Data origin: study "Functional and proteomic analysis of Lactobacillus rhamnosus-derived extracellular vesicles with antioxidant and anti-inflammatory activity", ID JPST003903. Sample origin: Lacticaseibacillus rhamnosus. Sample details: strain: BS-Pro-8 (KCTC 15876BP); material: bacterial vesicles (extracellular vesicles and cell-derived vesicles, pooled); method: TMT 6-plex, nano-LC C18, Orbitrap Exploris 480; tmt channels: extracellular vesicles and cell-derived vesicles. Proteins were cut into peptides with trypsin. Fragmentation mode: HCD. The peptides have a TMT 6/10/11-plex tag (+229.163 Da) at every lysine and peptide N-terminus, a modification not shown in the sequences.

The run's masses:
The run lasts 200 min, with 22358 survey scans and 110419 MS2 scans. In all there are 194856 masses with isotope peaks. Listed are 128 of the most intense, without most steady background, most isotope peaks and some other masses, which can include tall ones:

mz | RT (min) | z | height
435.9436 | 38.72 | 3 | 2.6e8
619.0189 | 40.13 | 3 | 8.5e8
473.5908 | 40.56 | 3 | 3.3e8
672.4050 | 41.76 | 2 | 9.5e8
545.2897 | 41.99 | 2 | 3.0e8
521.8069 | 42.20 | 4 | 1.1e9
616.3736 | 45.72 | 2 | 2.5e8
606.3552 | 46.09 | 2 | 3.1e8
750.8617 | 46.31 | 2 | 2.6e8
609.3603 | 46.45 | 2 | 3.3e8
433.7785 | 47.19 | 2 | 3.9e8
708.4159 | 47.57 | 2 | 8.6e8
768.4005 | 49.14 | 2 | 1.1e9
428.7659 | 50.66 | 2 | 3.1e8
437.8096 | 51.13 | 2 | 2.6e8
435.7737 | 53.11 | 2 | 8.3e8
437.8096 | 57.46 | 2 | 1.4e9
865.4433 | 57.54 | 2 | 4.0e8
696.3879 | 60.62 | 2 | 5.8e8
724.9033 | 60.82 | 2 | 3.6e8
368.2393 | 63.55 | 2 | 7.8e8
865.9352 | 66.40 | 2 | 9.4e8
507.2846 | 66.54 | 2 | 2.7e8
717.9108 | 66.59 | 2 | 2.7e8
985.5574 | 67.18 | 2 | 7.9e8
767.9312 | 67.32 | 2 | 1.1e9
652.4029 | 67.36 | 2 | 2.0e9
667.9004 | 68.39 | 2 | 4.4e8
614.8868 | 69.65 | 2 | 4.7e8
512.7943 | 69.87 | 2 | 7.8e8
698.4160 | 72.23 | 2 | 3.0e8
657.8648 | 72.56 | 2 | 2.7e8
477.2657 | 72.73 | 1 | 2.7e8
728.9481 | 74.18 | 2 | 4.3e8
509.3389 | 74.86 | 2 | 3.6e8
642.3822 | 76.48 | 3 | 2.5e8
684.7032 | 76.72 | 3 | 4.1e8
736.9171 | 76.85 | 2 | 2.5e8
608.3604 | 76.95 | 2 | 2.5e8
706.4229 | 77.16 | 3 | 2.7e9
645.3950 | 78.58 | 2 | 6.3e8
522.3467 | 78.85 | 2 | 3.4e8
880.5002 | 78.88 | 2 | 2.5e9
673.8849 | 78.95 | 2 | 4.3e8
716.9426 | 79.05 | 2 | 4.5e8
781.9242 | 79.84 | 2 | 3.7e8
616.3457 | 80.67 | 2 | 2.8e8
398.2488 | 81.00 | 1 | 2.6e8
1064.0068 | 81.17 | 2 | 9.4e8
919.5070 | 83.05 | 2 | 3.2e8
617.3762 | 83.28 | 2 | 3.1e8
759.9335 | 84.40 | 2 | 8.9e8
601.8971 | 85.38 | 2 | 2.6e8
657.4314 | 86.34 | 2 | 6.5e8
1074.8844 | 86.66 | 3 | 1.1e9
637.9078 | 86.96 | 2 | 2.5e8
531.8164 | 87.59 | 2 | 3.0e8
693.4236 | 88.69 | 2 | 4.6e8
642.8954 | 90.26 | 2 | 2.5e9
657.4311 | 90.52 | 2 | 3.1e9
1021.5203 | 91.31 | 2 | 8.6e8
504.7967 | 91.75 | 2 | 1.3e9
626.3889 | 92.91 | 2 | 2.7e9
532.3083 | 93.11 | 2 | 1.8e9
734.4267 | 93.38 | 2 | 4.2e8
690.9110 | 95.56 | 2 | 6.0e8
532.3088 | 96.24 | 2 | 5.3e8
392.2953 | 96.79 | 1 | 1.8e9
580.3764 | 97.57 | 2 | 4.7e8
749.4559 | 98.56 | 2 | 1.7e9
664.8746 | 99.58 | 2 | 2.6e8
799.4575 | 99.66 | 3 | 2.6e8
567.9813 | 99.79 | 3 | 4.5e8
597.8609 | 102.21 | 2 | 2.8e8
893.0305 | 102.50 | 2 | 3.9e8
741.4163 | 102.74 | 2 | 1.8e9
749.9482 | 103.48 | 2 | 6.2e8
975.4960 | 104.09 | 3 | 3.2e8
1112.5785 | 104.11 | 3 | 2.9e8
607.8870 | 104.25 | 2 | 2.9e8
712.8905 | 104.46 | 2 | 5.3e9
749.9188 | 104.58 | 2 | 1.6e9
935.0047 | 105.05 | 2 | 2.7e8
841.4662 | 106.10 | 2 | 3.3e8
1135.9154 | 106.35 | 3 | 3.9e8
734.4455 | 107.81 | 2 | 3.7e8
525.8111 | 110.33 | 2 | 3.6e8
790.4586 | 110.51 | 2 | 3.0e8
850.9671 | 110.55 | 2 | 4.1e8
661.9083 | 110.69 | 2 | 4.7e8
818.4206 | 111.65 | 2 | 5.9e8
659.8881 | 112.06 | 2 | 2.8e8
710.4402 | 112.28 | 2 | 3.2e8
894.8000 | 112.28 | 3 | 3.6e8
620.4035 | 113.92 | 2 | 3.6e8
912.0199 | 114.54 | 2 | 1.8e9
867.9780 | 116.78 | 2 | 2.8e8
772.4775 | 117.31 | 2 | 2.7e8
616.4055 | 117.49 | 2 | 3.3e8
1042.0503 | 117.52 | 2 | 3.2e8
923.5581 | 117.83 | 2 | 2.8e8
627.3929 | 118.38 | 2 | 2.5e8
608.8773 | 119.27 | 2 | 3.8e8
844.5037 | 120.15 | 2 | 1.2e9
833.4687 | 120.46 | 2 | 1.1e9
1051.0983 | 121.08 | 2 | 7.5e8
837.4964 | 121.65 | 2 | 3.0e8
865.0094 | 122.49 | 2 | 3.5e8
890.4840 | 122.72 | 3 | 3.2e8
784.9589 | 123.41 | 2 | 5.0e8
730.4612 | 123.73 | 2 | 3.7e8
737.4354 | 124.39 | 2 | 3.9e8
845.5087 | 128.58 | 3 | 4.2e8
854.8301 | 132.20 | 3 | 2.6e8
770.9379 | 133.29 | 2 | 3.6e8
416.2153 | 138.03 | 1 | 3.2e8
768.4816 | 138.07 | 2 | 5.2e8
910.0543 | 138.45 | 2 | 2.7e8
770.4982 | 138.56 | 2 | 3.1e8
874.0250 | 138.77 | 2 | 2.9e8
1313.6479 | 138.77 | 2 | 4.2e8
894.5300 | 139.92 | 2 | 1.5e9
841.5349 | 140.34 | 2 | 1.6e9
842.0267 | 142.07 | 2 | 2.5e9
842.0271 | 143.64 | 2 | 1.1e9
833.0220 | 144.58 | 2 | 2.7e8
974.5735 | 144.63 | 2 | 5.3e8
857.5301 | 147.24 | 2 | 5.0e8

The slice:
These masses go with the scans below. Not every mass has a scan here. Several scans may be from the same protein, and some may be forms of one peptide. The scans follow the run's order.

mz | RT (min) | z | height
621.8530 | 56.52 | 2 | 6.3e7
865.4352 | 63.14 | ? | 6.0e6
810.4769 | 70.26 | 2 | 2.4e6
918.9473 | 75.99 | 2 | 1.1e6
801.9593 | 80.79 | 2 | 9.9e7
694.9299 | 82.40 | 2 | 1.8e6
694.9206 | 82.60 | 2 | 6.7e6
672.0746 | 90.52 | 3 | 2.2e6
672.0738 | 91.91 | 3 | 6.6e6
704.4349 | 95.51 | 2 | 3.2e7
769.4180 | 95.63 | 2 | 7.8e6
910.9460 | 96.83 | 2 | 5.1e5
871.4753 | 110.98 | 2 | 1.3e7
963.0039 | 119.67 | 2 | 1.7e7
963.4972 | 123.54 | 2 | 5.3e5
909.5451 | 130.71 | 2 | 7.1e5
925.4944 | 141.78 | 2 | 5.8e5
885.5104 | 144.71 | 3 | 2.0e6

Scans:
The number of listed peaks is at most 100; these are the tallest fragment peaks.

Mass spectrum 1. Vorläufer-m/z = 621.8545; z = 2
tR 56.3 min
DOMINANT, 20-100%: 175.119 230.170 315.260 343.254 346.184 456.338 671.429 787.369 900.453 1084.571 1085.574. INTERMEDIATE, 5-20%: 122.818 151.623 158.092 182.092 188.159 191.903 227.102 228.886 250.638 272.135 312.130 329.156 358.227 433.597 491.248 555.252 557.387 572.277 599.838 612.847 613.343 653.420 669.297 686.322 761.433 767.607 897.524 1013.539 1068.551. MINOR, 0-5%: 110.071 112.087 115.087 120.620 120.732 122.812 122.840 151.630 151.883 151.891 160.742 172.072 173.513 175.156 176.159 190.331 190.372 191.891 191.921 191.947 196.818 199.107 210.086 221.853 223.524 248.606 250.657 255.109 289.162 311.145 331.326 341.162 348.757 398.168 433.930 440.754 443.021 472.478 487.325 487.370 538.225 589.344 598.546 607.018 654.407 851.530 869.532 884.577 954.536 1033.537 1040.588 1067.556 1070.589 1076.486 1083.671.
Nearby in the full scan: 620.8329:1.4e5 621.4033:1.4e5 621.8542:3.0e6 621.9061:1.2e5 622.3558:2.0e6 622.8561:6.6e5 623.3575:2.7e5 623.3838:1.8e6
ID: IITNPEGNR (confidence 0.99)
Source protein: Chaperone protein DnaK (dnaK, A0A171J8M4)
Ion assignments:
175.119	y1 +R
289.162	y2 +N
346.184	y3 +G
572.277	y5 +PE
686.322	y6 +N
787.369	y7 +T
900.453	y8 +I
343.254	b1 +I
456.338	b2 +I
557.387	b3 +T
671.429	b4 +N
897.524	b6 +PE
158.092	y1-NH3
272.135	y2-NH3
329.156	y3-NH3
555.252	y5-NH3
669.297	y6-NH3
653.420	b4-H2O
654.407	b4-NH3
315.260	a1
869.532	a6
612.847	prec-H2O++
613.343	prec-NH3++
172.072	GN internal
199.107	PE-CO internal
227.102	PE internal
398.168	NPEG internal
112.087	immonium R-NH3
230.170	whole tag

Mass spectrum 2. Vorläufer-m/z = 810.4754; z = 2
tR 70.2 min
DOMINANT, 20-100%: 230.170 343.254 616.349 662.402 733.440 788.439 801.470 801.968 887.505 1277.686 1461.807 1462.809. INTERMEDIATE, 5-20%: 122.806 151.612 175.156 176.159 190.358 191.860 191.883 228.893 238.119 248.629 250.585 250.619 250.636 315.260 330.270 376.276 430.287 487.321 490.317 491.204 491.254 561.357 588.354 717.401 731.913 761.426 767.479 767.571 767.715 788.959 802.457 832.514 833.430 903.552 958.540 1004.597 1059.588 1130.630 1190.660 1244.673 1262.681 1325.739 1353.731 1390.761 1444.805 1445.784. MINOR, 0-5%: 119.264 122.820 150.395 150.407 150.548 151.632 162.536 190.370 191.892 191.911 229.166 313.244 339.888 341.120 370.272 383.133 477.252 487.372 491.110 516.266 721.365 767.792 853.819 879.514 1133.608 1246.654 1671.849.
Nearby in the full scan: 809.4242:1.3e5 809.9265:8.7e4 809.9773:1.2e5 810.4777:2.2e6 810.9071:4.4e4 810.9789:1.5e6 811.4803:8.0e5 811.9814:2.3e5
ID: LSGETAVATANK (confidence 0.99)
Source protein: tRNA modification GTPase MnmE (mnmE, A0A7Y7QF46)
Ion assignments:
376.276	y1 +K
490.317	y2 +N
561.357	y3 +A
662.402	y4 +T
733.440	y5 +A
832.514	y6 +V
903.552	y7 +A
1004.597	y8 +T
1190.660	y10 +GE
1277.686	y11 +S
343.254	b1 +L
430.287	b2 +S
616.349	b4 +GE
717.401	b5 +T
788.439	b6 +A
887.505	b7 +V
958.540	b8 +A
1059.588	b9 +T
1130.630	b10 +A
1244.673	b11 +N
315.260	a1
588.354	a4
801.470	prec-H2O++
801.968	prec-NH3++
230.170	whole tag

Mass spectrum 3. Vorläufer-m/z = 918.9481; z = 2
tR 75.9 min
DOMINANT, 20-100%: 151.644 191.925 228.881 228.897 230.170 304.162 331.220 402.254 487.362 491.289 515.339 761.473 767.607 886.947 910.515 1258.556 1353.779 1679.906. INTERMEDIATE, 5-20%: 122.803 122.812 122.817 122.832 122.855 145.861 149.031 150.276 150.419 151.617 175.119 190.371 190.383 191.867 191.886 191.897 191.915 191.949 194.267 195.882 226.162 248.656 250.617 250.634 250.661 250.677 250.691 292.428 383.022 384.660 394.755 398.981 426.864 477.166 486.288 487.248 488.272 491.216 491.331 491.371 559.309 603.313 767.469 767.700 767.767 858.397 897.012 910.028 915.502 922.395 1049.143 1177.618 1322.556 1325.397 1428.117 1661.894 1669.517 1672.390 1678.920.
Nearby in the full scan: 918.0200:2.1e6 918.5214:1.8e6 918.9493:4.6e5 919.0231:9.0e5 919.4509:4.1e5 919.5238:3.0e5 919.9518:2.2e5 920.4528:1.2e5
ID: TAIPTSDGM[Oxidation]DALDER (confidence 0.99)
Source protein: tRNA modification GTPase MnmE (mnmE, A0A7Y7QF46)
Ion assignments:
175.119	y1 +R
304.162	y2 +E
603.313	y5 +ALD
922.395	y8 +GM[Oxidation]D
1322.556	y12
331.220	b1 +T
402.254	b2 +A
515.339	b3 +I
915.502	b7
858.397	y8-CH4SO
1258.556	y12-CH4SO
886.947	prec-CH4SO++
230.170	whole tag

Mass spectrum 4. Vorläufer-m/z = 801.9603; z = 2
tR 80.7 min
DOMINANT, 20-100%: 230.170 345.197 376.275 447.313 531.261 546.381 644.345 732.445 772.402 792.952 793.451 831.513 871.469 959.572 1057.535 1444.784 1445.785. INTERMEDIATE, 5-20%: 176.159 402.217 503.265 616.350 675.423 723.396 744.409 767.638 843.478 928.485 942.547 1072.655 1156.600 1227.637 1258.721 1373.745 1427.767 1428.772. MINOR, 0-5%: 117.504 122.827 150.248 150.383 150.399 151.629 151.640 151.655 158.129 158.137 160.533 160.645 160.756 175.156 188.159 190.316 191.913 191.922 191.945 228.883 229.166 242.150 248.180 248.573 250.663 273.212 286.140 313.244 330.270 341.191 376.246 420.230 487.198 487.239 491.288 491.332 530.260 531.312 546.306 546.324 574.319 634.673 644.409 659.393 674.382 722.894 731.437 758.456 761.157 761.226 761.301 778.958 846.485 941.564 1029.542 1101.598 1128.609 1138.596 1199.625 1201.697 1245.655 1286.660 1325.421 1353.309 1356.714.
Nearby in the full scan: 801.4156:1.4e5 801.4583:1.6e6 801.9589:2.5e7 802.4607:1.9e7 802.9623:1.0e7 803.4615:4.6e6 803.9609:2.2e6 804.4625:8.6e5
ID: DGEIQVGEVAK (confidence 0.99)
Source protein: Chaperone protein DnaK (dnaK, A0A171J8M4)
Ion assignments:
376.275	y1 +K
447.313	y2 +A
546.381	y3 +V
675.423	y4 +E
732.445	y5 +G
831.513	y6 +V
959.572	y7 +Q
1072.655	y8 +I
1201.697	y9 +E
1258.721	y10 +G
345.197	b1 +D
402.217	b2 +G
531.261	b3 +E
644.345	b4 +I
772.402	b5 +Q
871.469	b6 +V
928.485	b7 +G
1057.535	b8 +E
1156.600	b9 +V
1227.637	b10 +A
941.564	y7-H2O
942.547	y7-NH3
1138.596	b9-H2O
503.265	a3
616.350	a4
744.409	a5
843.478	a6
1029.542	a8
1128.609	a9
792.952	prec-H2O++
793.451	prec-NH3++
242.150	IQ internal
286.140	VGE internal
230.170	whole tag

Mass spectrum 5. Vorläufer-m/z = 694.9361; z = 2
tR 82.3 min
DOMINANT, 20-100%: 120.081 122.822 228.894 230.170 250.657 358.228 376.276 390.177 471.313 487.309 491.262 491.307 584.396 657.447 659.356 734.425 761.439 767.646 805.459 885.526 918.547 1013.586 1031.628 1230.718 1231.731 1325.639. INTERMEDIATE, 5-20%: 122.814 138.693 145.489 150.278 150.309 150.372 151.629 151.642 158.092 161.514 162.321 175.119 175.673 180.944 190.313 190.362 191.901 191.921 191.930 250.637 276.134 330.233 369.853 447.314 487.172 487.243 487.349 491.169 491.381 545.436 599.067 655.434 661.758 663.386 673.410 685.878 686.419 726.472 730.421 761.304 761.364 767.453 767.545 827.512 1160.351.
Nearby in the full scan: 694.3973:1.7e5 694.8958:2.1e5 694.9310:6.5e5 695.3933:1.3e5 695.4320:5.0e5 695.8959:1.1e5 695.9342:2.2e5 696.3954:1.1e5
ID: QLLAATADK (confidence 0.90)
Source protein: tRNA modification GTPase MnmE (mnmE, A0A7Y7QF46)
Ion assignments:
376.276	y1 +K
491.307	y2 +D
663.386	y4 +TA
734.425	y5 +A
805.459	y6 +A
918.547	y7 +L
1031.628	y8 +L
358.228	b1 +Q
471.313	b2 +L
584.396	b3 +L
655.434	b4 +A
726.472	b5 +A
827.512	b6 +T
1013.586	b8 +AD
330.233	a1
686.419	prec-NH3++
230.170	whole tag

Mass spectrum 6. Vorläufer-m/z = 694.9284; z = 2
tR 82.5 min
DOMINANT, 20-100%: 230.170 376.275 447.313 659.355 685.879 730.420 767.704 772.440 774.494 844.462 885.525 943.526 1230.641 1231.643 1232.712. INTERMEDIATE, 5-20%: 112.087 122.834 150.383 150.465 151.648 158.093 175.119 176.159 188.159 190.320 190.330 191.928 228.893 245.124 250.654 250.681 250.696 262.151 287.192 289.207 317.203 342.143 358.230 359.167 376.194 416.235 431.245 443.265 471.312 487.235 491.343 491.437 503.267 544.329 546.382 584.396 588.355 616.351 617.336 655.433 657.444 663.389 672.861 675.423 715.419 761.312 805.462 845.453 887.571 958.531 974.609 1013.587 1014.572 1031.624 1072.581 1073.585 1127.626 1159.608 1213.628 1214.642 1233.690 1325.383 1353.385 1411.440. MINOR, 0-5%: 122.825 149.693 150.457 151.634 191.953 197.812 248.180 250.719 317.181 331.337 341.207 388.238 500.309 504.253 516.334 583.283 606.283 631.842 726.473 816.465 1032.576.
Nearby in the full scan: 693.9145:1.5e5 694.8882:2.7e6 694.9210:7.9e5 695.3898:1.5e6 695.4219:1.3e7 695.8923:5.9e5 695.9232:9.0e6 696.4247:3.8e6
Same precursor as scan 5 and at about the same time. The peaks in common include scan 5's b3, b4, b5, b8, y1, y4, y6 and y8.
ID: QLLAATADK (confidence 0.90)
Source protein: tRNA modification GTPase MnmE (mnmE, A0A7Y7QF46)
Ion assignments:
376.275	y1 +K
663.389	y4 +TAD
805.462	y6 +AA
1031.624	y8 +LL
358.230	b1 +Q
471.312	b2 +L
584.396	b3 +L
655.433	b4 +A
726.473	b5 +A
1013.587	b8 +TAD
544.329	y3-H2O
230.170	whole tag
Looks chimeric with: SNLDILQNSR/2 at m/z 694.89, with y1 175.119, y2 262.151, y3 376.194, b2 431.245, y4 504.253, y5 617.336, b4 659.355, y6 730.420, b5 772.440, y7 845.453, b6 885.525, y8 958.531, y9 1072.581, b8 1127.626

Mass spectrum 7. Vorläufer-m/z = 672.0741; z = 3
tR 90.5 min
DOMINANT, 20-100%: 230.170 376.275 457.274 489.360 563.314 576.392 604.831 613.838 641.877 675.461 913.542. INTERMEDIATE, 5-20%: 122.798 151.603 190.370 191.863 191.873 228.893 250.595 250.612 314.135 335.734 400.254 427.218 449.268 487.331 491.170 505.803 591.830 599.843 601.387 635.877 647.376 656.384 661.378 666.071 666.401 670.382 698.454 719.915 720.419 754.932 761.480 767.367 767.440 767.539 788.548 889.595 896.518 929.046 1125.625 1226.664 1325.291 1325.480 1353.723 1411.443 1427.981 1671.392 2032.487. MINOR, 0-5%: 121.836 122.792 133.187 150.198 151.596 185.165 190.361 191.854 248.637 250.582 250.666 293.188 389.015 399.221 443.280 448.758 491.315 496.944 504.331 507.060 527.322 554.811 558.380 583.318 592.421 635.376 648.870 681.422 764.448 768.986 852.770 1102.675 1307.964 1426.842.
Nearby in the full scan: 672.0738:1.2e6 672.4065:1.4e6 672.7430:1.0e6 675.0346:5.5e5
ID: RQAITNPDTIVSIK (confidence 0.99)
Source protein: Chaperone protein DnaK (dnaK, A0A171J8M4)
Ion assignments:
376.275	y1 +K
489.360	y2 +I
576.392	y3 +S
675.461	y4 +V
788.548	y5 +I
889.595	y6 +T
293.188	b3++ +RQA
698.454	b4 +I
400.254	b5++ +T
913.542	b6 +N
457.274	b6++
505.803	b7++ +P
1125.625	b8 +D
563.314	b8++
1226.664	b9 +T
613.838	b9++
670.382	b10++ +I
719.915	b11++ +V
558.380	y3-H2O
599.843	y9-NH3++
681.422	b4-NH3
896.518	b6-NH3
448.758	b6-NH3++
604.831	b9-H2O++
661.378	b10-H2O++
666.071	prec-H2O+++
666.401	prec-NH3+++
314.135	PDT internal
427.218	PDTI internal
230.170	whole tag

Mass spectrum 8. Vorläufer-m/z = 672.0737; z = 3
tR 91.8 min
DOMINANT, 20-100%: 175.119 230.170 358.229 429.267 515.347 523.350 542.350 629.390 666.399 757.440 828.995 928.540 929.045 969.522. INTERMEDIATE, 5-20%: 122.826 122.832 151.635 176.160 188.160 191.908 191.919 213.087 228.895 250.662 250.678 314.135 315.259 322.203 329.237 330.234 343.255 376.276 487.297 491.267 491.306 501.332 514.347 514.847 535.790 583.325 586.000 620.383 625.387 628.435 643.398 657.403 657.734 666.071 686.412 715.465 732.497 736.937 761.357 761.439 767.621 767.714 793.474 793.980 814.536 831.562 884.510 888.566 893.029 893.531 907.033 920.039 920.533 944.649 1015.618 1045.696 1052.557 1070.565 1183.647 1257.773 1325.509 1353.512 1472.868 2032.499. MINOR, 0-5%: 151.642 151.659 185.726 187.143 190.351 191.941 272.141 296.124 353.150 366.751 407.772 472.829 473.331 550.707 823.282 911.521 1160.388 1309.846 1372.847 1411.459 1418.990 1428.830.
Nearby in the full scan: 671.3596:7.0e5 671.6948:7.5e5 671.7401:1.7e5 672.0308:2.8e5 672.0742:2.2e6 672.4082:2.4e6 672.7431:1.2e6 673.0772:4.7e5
ID: QAITNPDTIVSIKR (confidence 0.99)
Source protein: Chaperone protein DnaK (dnaK, A0A171J8M4)
Ion assignments:
175.119	y1 +R
732.497	y4 +SIK
366.751	y4++
831.562	y5 +V
944.649	y6 +I
472.829	y6++
1045.696	y7 +T
523.350	y7++
1257.773	y9 +PD
629.390	y9++
686.412	y10++ +N
1472.868	y11 +T
736.937	y11++
793.474	y12++ +I
828.995	y13++ +A
358.229	b1 +Q
429.267	b2 +A
542.350	b3 +I
643.398	b4 +T
757.440	b5 +N
969.522	b7 +PD
1070.565	b8 +T
1183.647	b9 +I
515.347	y2-NH3
628.435	y3-NH3
715.465	y4-NH3
814.536	y5-NH3
407.772	y5-NH3++
620.383	y9-H2O++
625.387	b4-H2O
1052.557	b8-H2O
330.234	a1
666.071	prec-H2O+++
666.399	prec-NH3+++
213.087	PD internal
296.124	PDT-H2O internal
314.135	PDT internal
230.170	whole tag
473.331	y6++ isotope
793.980	y12++ isotope

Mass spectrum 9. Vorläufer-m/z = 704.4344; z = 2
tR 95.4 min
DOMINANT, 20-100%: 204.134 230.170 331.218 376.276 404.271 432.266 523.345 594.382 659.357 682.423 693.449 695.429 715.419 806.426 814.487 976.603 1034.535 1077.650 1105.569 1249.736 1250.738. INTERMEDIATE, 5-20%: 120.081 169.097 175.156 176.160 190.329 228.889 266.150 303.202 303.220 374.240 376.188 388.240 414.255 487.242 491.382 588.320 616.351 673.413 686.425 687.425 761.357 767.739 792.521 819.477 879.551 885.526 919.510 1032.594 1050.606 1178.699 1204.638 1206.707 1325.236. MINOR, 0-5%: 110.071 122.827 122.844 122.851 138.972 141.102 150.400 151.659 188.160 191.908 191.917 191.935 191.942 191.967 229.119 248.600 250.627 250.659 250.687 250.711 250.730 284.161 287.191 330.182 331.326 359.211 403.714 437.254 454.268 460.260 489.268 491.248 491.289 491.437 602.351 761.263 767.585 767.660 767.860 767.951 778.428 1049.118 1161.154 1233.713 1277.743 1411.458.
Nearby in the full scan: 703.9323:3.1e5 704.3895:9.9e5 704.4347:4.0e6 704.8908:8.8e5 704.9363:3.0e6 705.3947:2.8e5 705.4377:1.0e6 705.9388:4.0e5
ID: TTPSVVAFK (confidence 0.99)
Source protein: Chaperone protein DnaK (dnaK, A0A171J8M4)
Ion assignments:
376.276	y1 +K
523.345	y2 +F
594.382	y3 +A
693.449	y4 +V
792.521	y5 +V
879.551	y6 +S
976.603	y7 +P
1077.650	y8 +T
331.218	b1 +T
432.266	b2 +T
616.351	b4 +PS
715.419	b5 +V
814.487	b6 +V
885.526	b7 +A
1032.594	b8 +F
414.255	b2-H2O
303.220	a1
404.271	a2
687.425	a5
695.429	prec-H2O++
266.150	PSV-H2O internal
284.161	PSV internal
454.268	PSVVA internal
120.081	immonium F
230.170	whole tag

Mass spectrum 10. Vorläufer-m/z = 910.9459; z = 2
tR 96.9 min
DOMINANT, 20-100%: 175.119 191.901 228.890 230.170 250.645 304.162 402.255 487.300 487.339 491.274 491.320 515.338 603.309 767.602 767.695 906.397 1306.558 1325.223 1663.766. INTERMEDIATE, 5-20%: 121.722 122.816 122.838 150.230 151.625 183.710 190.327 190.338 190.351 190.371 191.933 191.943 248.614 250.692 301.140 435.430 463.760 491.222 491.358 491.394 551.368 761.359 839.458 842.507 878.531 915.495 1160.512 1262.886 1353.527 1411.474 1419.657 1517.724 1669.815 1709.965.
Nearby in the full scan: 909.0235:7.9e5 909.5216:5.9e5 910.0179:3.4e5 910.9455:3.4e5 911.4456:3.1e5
Compared with scan 3, this peptide measures about 16.00 Da lighter. Recurring here: that scan's b2, b3, b7, y1, y2 and y5. Shifted by that mass: that scan's y8 to 906.397, y12 to 1306.558.
ID: TAIPTSDGMDALDER (confidence 0.90)
Source protein: tRNA modification GTPase MnmE (mnmE, A0A7Y7QF46)
Ion assignments:
175.119	y1 +R
304.162	y2 +E
603.309	y5 +ALD
906.397	y8 +GMD
1306.558	y12
402.255	b2 +TA
515.338	b3 +I
915.495	b7
1517.724	b13
487.339	a3
230.170	whole tag

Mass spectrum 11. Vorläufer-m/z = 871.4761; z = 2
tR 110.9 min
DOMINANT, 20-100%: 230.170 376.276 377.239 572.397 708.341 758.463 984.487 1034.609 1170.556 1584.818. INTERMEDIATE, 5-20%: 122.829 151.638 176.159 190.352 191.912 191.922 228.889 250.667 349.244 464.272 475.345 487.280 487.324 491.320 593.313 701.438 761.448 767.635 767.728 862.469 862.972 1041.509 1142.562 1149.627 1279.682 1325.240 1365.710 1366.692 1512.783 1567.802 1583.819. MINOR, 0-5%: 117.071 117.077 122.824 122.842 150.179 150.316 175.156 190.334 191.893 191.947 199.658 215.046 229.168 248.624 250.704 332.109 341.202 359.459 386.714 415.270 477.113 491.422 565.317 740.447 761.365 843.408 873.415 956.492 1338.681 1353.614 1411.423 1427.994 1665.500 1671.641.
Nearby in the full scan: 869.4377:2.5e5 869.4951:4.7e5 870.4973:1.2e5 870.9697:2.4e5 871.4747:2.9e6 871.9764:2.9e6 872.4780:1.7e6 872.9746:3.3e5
ID: FSEDYLGEPVK (confidence 0.99)
Source protein: Chaperone protein DnaK (dnaK, A0A171J8M4)
Ion assignments:
376.276	y1 +K
475.345	y2 +V
572.397	y3 +P
701.438	y4 +E
758.463	y5 +G
1034.609	y7 +YL
1149.627	y8 +D
1365.710	y10 +SE
377.239	b1 +F
464.272	b2 +S
593.313	b3 +E
708.341	b4 +D
984.487	b6 +YL
1041.509	b7 +G
1170.556	b8 +E
740.447	y5-H2O
349.244	a1
565.317	a3
956.492	a6
1142.562	a8
862.469	prec-H2O++
332.109	SED internal
230.170	whole tag
862.972	prec-H2O++ isotope

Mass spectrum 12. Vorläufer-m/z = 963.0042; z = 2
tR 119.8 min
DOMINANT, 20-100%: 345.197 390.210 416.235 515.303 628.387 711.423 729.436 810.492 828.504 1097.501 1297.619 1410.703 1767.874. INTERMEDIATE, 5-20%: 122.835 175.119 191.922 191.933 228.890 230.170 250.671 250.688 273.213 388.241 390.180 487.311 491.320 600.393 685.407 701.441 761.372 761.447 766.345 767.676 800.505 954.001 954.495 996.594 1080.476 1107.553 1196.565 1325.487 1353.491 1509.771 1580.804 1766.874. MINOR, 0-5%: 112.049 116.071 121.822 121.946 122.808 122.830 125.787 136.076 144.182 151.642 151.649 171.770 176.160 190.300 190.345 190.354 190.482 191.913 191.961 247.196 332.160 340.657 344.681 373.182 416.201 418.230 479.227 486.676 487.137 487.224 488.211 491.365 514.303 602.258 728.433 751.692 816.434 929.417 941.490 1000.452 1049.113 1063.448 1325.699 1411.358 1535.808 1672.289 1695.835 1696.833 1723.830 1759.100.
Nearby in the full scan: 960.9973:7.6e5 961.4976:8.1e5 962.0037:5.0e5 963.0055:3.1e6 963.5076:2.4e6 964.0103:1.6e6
ID: DAVITVPAYFNDSQR (confidence 0.99)
Source protein: Chaperone protein DnaK (dnaK, A0A171J8M4)
Ion assignments:
175.119	y1 +R
390.210	y3 +SQ
766.345	y6 +FND
929.417	y7 +Y
1000.452	y8 +A
1097.501	y9 +P
1196.565	y10 +V
1297.619	y11 +T
1410.703	y12 +I
1509.771	y13 +V
1580.804	y14 +A
345.197	b1 +D
416.235	b2 +A
515.303	b3 +V
628.387	b4 +I
729.436	b5 +T
828.504	b6 +V
996.594	b8 +PA
1535.808	b12
373.182	y3-NH3
487.224	y4-H2O
488.211	y4-NH3
602.258	y5-NH3
1080.476	y9-NH3
711.423	b5-H2O
810.492	b6-H2O
388.241	a2
487.311	a3
600.393	a4
701.441	a5
800.505	a6
954.001	prec-H2O++
954.495	prec-NH3++
332.160	PAY internal
479.227	PAYF internal
136.076	immonium Y
230.170	whole tag

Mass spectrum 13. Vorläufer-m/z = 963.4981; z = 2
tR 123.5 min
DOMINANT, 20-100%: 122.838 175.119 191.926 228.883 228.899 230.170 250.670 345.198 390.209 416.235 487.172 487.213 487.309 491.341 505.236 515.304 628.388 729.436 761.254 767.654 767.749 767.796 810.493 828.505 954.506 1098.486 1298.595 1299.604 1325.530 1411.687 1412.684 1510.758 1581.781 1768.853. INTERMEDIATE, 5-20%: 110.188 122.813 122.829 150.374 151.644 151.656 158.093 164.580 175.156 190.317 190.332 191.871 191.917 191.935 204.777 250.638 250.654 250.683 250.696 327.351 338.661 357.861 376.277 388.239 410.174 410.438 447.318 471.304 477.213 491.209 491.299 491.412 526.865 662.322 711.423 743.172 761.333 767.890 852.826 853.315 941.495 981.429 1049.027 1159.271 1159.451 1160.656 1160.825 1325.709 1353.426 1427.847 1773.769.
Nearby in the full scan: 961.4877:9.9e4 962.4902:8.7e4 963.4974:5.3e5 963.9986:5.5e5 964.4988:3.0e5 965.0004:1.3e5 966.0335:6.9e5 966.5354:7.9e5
Against scan 12, the neutral mass is about 0.99 Da heavier. The peaks in common include that scan's b1, b2, b3, b4, b5, b6, y1 and y3. Moved by the same mass: scan 12's y9 to 1098.486, y11 to 1298.595, y12 to 1411.687, y13 to 1510.758, y14 to 1581.781.
ID: DAVITVPAYFN[Deamidated]DSQR (confidence 0.95)
Source protein: Chaperone protein DnaK (dnaK, A0A171J8M4)
Ion assignments:
175.119	y1 +R
390.209	y3 +SQ
505.236	y4 +D
1098.486	y9
1298.595	y11 +TV
1411.687	y12 +I
1510.758	y13 +V
1581.781	y14 +A
345.198	b1 +D
416.235	b2 +A
515.304	b3 +V
628.388	b4 +I
729.436	b5 +T
828.505	b6 +V
158.093	y1-NH3
711.423	b5-H2O
810.493	b6-H2O
388.239	a2
487.309	a3
230.170	whole tag
1299.604	y11 isotope
1412.684	y12 isotope

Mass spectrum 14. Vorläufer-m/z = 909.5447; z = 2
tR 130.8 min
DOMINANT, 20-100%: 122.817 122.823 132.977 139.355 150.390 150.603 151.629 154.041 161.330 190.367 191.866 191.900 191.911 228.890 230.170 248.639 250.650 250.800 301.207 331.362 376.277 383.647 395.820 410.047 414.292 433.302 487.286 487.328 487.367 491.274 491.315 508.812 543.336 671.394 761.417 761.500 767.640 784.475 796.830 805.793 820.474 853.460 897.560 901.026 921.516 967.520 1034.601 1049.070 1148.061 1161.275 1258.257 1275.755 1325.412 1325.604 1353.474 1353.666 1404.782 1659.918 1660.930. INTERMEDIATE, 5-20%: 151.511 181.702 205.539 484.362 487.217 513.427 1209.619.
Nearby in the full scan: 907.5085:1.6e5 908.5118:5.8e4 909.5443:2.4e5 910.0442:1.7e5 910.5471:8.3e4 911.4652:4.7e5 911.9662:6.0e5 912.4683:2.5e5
ID: AIEQLLTTASQGK (confidence 0.99)
Source protein: tRNA modification GTPase MnmE (mnmE, A0A7Y7QF46)
Ion assignments:
376.277	y1 +K
433.302	y2 +G
820.474	y6
921.516	y7 +T
1034.601	y8 +L
1275.755	y10 +QL
1404.782	y11 +E
301.207	b1 +A
414.292	b2 +I
543.336	b3 +E
671.394	b4 +Q
784.475	b5 +L
897.560	b6 +L
901.026	prec-NH3++
230.170	whole tag

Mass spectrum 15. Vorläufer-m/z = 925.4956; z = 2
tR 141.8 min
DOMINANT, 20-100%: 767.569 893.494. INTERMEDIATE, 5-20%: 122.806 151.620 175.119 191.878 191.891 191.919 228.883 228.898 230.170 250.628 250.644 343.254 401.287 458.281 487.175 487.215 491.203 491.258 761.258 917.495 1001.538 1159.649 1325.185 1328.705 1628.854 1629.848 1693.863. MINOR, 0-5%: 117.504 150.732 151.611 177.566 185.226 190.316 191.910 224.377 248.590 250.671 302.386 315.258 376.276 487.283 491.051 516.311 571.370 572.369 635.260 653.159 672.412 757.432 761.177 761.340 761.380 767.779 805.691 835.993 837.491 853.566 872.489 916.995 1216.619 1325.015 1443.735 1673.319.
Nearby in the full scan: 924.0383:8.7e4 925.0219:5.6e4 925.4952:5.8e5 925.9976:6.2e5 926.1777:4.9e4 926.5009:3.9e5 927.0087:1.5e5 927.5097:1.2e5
ID: IDLTEAESVM[Oxidation]DLIR (confidence 0.99)
Source protein: tRNA modification GTPase MnmE (mnmE, A0A7Y7QF46)
Ion assignments:
175.119	y1 +R
401.287	y3 +LI
516.311	y4 +D
343.254	b1 +I
458.281	b2 +D
571.370	b3 +L
672.412	b4 +T
872.489	b6 +EA
1001.538	b7 +E
1328.705	y12-CH4SO
1443.735	y13-CH4SO
315.258	a1
893.494	prec-CH4SO++
230.170	whole tag

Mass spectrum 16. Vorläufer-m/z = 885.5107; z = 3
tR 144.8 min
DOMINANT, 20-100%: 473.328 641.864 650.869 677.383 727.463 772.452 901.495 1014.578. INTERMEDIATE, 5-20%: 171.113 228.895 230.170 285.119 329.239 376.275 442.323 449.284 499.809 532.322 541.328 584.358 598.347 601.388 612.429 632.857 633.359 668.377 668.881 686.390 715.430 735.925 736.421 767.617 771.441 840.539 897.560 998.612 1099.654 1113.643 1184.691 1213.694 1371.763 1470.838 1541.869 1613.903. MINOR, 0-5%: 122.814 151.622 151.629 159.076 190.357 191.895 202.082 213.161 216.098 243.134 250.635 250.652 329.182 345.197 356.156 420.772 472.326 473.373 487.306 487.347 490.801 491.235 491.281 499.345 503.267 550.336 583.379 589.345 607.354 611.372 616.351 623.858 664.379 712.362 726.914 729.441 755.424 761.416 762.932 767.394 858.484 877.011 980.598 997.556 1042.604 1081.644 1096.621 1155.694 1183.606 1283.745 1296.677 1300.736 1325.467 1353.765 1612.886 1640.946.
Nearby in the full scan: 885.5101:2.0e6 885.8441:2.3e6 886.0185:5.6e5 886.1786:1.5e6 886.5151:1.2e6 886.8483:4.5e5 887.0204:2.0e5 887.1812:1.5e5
ID: VIGIDLGTTNSAVAVLEGNQPK (confidence 0.99)
Source protein: Chaperone protein DnaK (dnaK, A0A171J8M4)
Ion assignments:
376.275	y1 +K
473.328	y2 +P
601.388	y3 +Q
715.430	y4 +N
772.452	y5 +G
901.495	y6 +E
1014.578	y7 +L
1113.643	y8 +V
1184.691	y9 +A
1283.745	y10 +V
329.239	b1 +V
442.323	b2 +I
499.345	b3 +G
612.429	b4 +I
840.539	b6 +DL
897.560	b7 +G
998.612	b8 +T
1099.654	b9 +T
1213.694	b10 +N
1300.736	b11 +S
1371.763	b12 +A
1470.838	b13 +V
1541.869	b14 +A
1640.946	b15 +V
583.379	y3-H2O
584.358	y3-NH3
755.424	y5-NH3
997.556	y7-NH3
1096.621	y8-NH3
980.598	b8-H2O
1081.644	b9-H2O
1353.765	b12-H2O
159.076	GT internal
171.113	IG internal
202.082	NS internal
213.161	VL internal
216.098	TN internal
243.134	LE internal
329.182	SAVA internal
230.170	whole tag

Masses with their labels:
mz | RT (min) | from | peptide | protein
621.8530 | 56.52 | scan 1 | IITNPEGNR | dnaK
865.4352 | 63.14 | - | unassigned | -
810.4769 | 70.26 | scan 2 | LSGETAVATANK | mnmE
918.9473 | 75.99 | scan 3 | TAIPTSDGM[Oxidation]DALDER | mnmE
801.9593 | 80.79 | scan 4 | DGEIQVGEVAK | dnaK
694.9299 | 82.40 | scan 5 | QLLAATADK | mnmE
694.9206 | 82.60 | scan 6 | QLLAATADK | mnmE
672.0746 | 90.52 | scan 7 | RQAITNPDTIVSIK | dnaK
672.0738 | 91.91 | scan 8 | QAITNPDTIVSIKR | dnaK
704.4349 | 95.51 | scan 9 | TTPSVVAFK | dnaK
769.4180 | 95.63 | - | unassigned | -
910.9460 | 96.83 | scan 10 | TAIPTSDGMDALDER | mnmE
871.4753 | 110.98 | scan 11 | FSEDYLGEPVK | dnaK
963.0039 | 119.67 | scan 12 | DAVITVPAYFNDSQR | dnaK
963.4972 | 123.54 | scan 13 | DAVITVPAYFN[Deamidated]DSQR | dnaK
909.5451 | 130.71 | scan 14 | AIEQLLTTASQGK | mnmE
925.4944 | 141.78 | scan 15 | IDLTEAESVM[Oxidation]DLIR | mnmE
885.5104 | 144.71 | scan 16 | VIGIDLGTTNSAVAVLEGNQPK | dnaK

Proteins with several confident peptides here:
- Scans 1, 4, 7, 8, 9, 11, 12, 13 and 16: 8 peptides of Chaperone protein DnaK (dnaK, A0A171J8M4). These scans cover residues 4-69 and 101-126 of its 619 residues.
- Scans 2, 3, 5, 6, 10, 14 and 15: 5 peptides of tRNA modification GTPase MnmE (mnmE, A0A7Y7QF46). These scans cover residues 28-39, 129-142, 207-219, 323-331 and 363-377 of its 462 residues.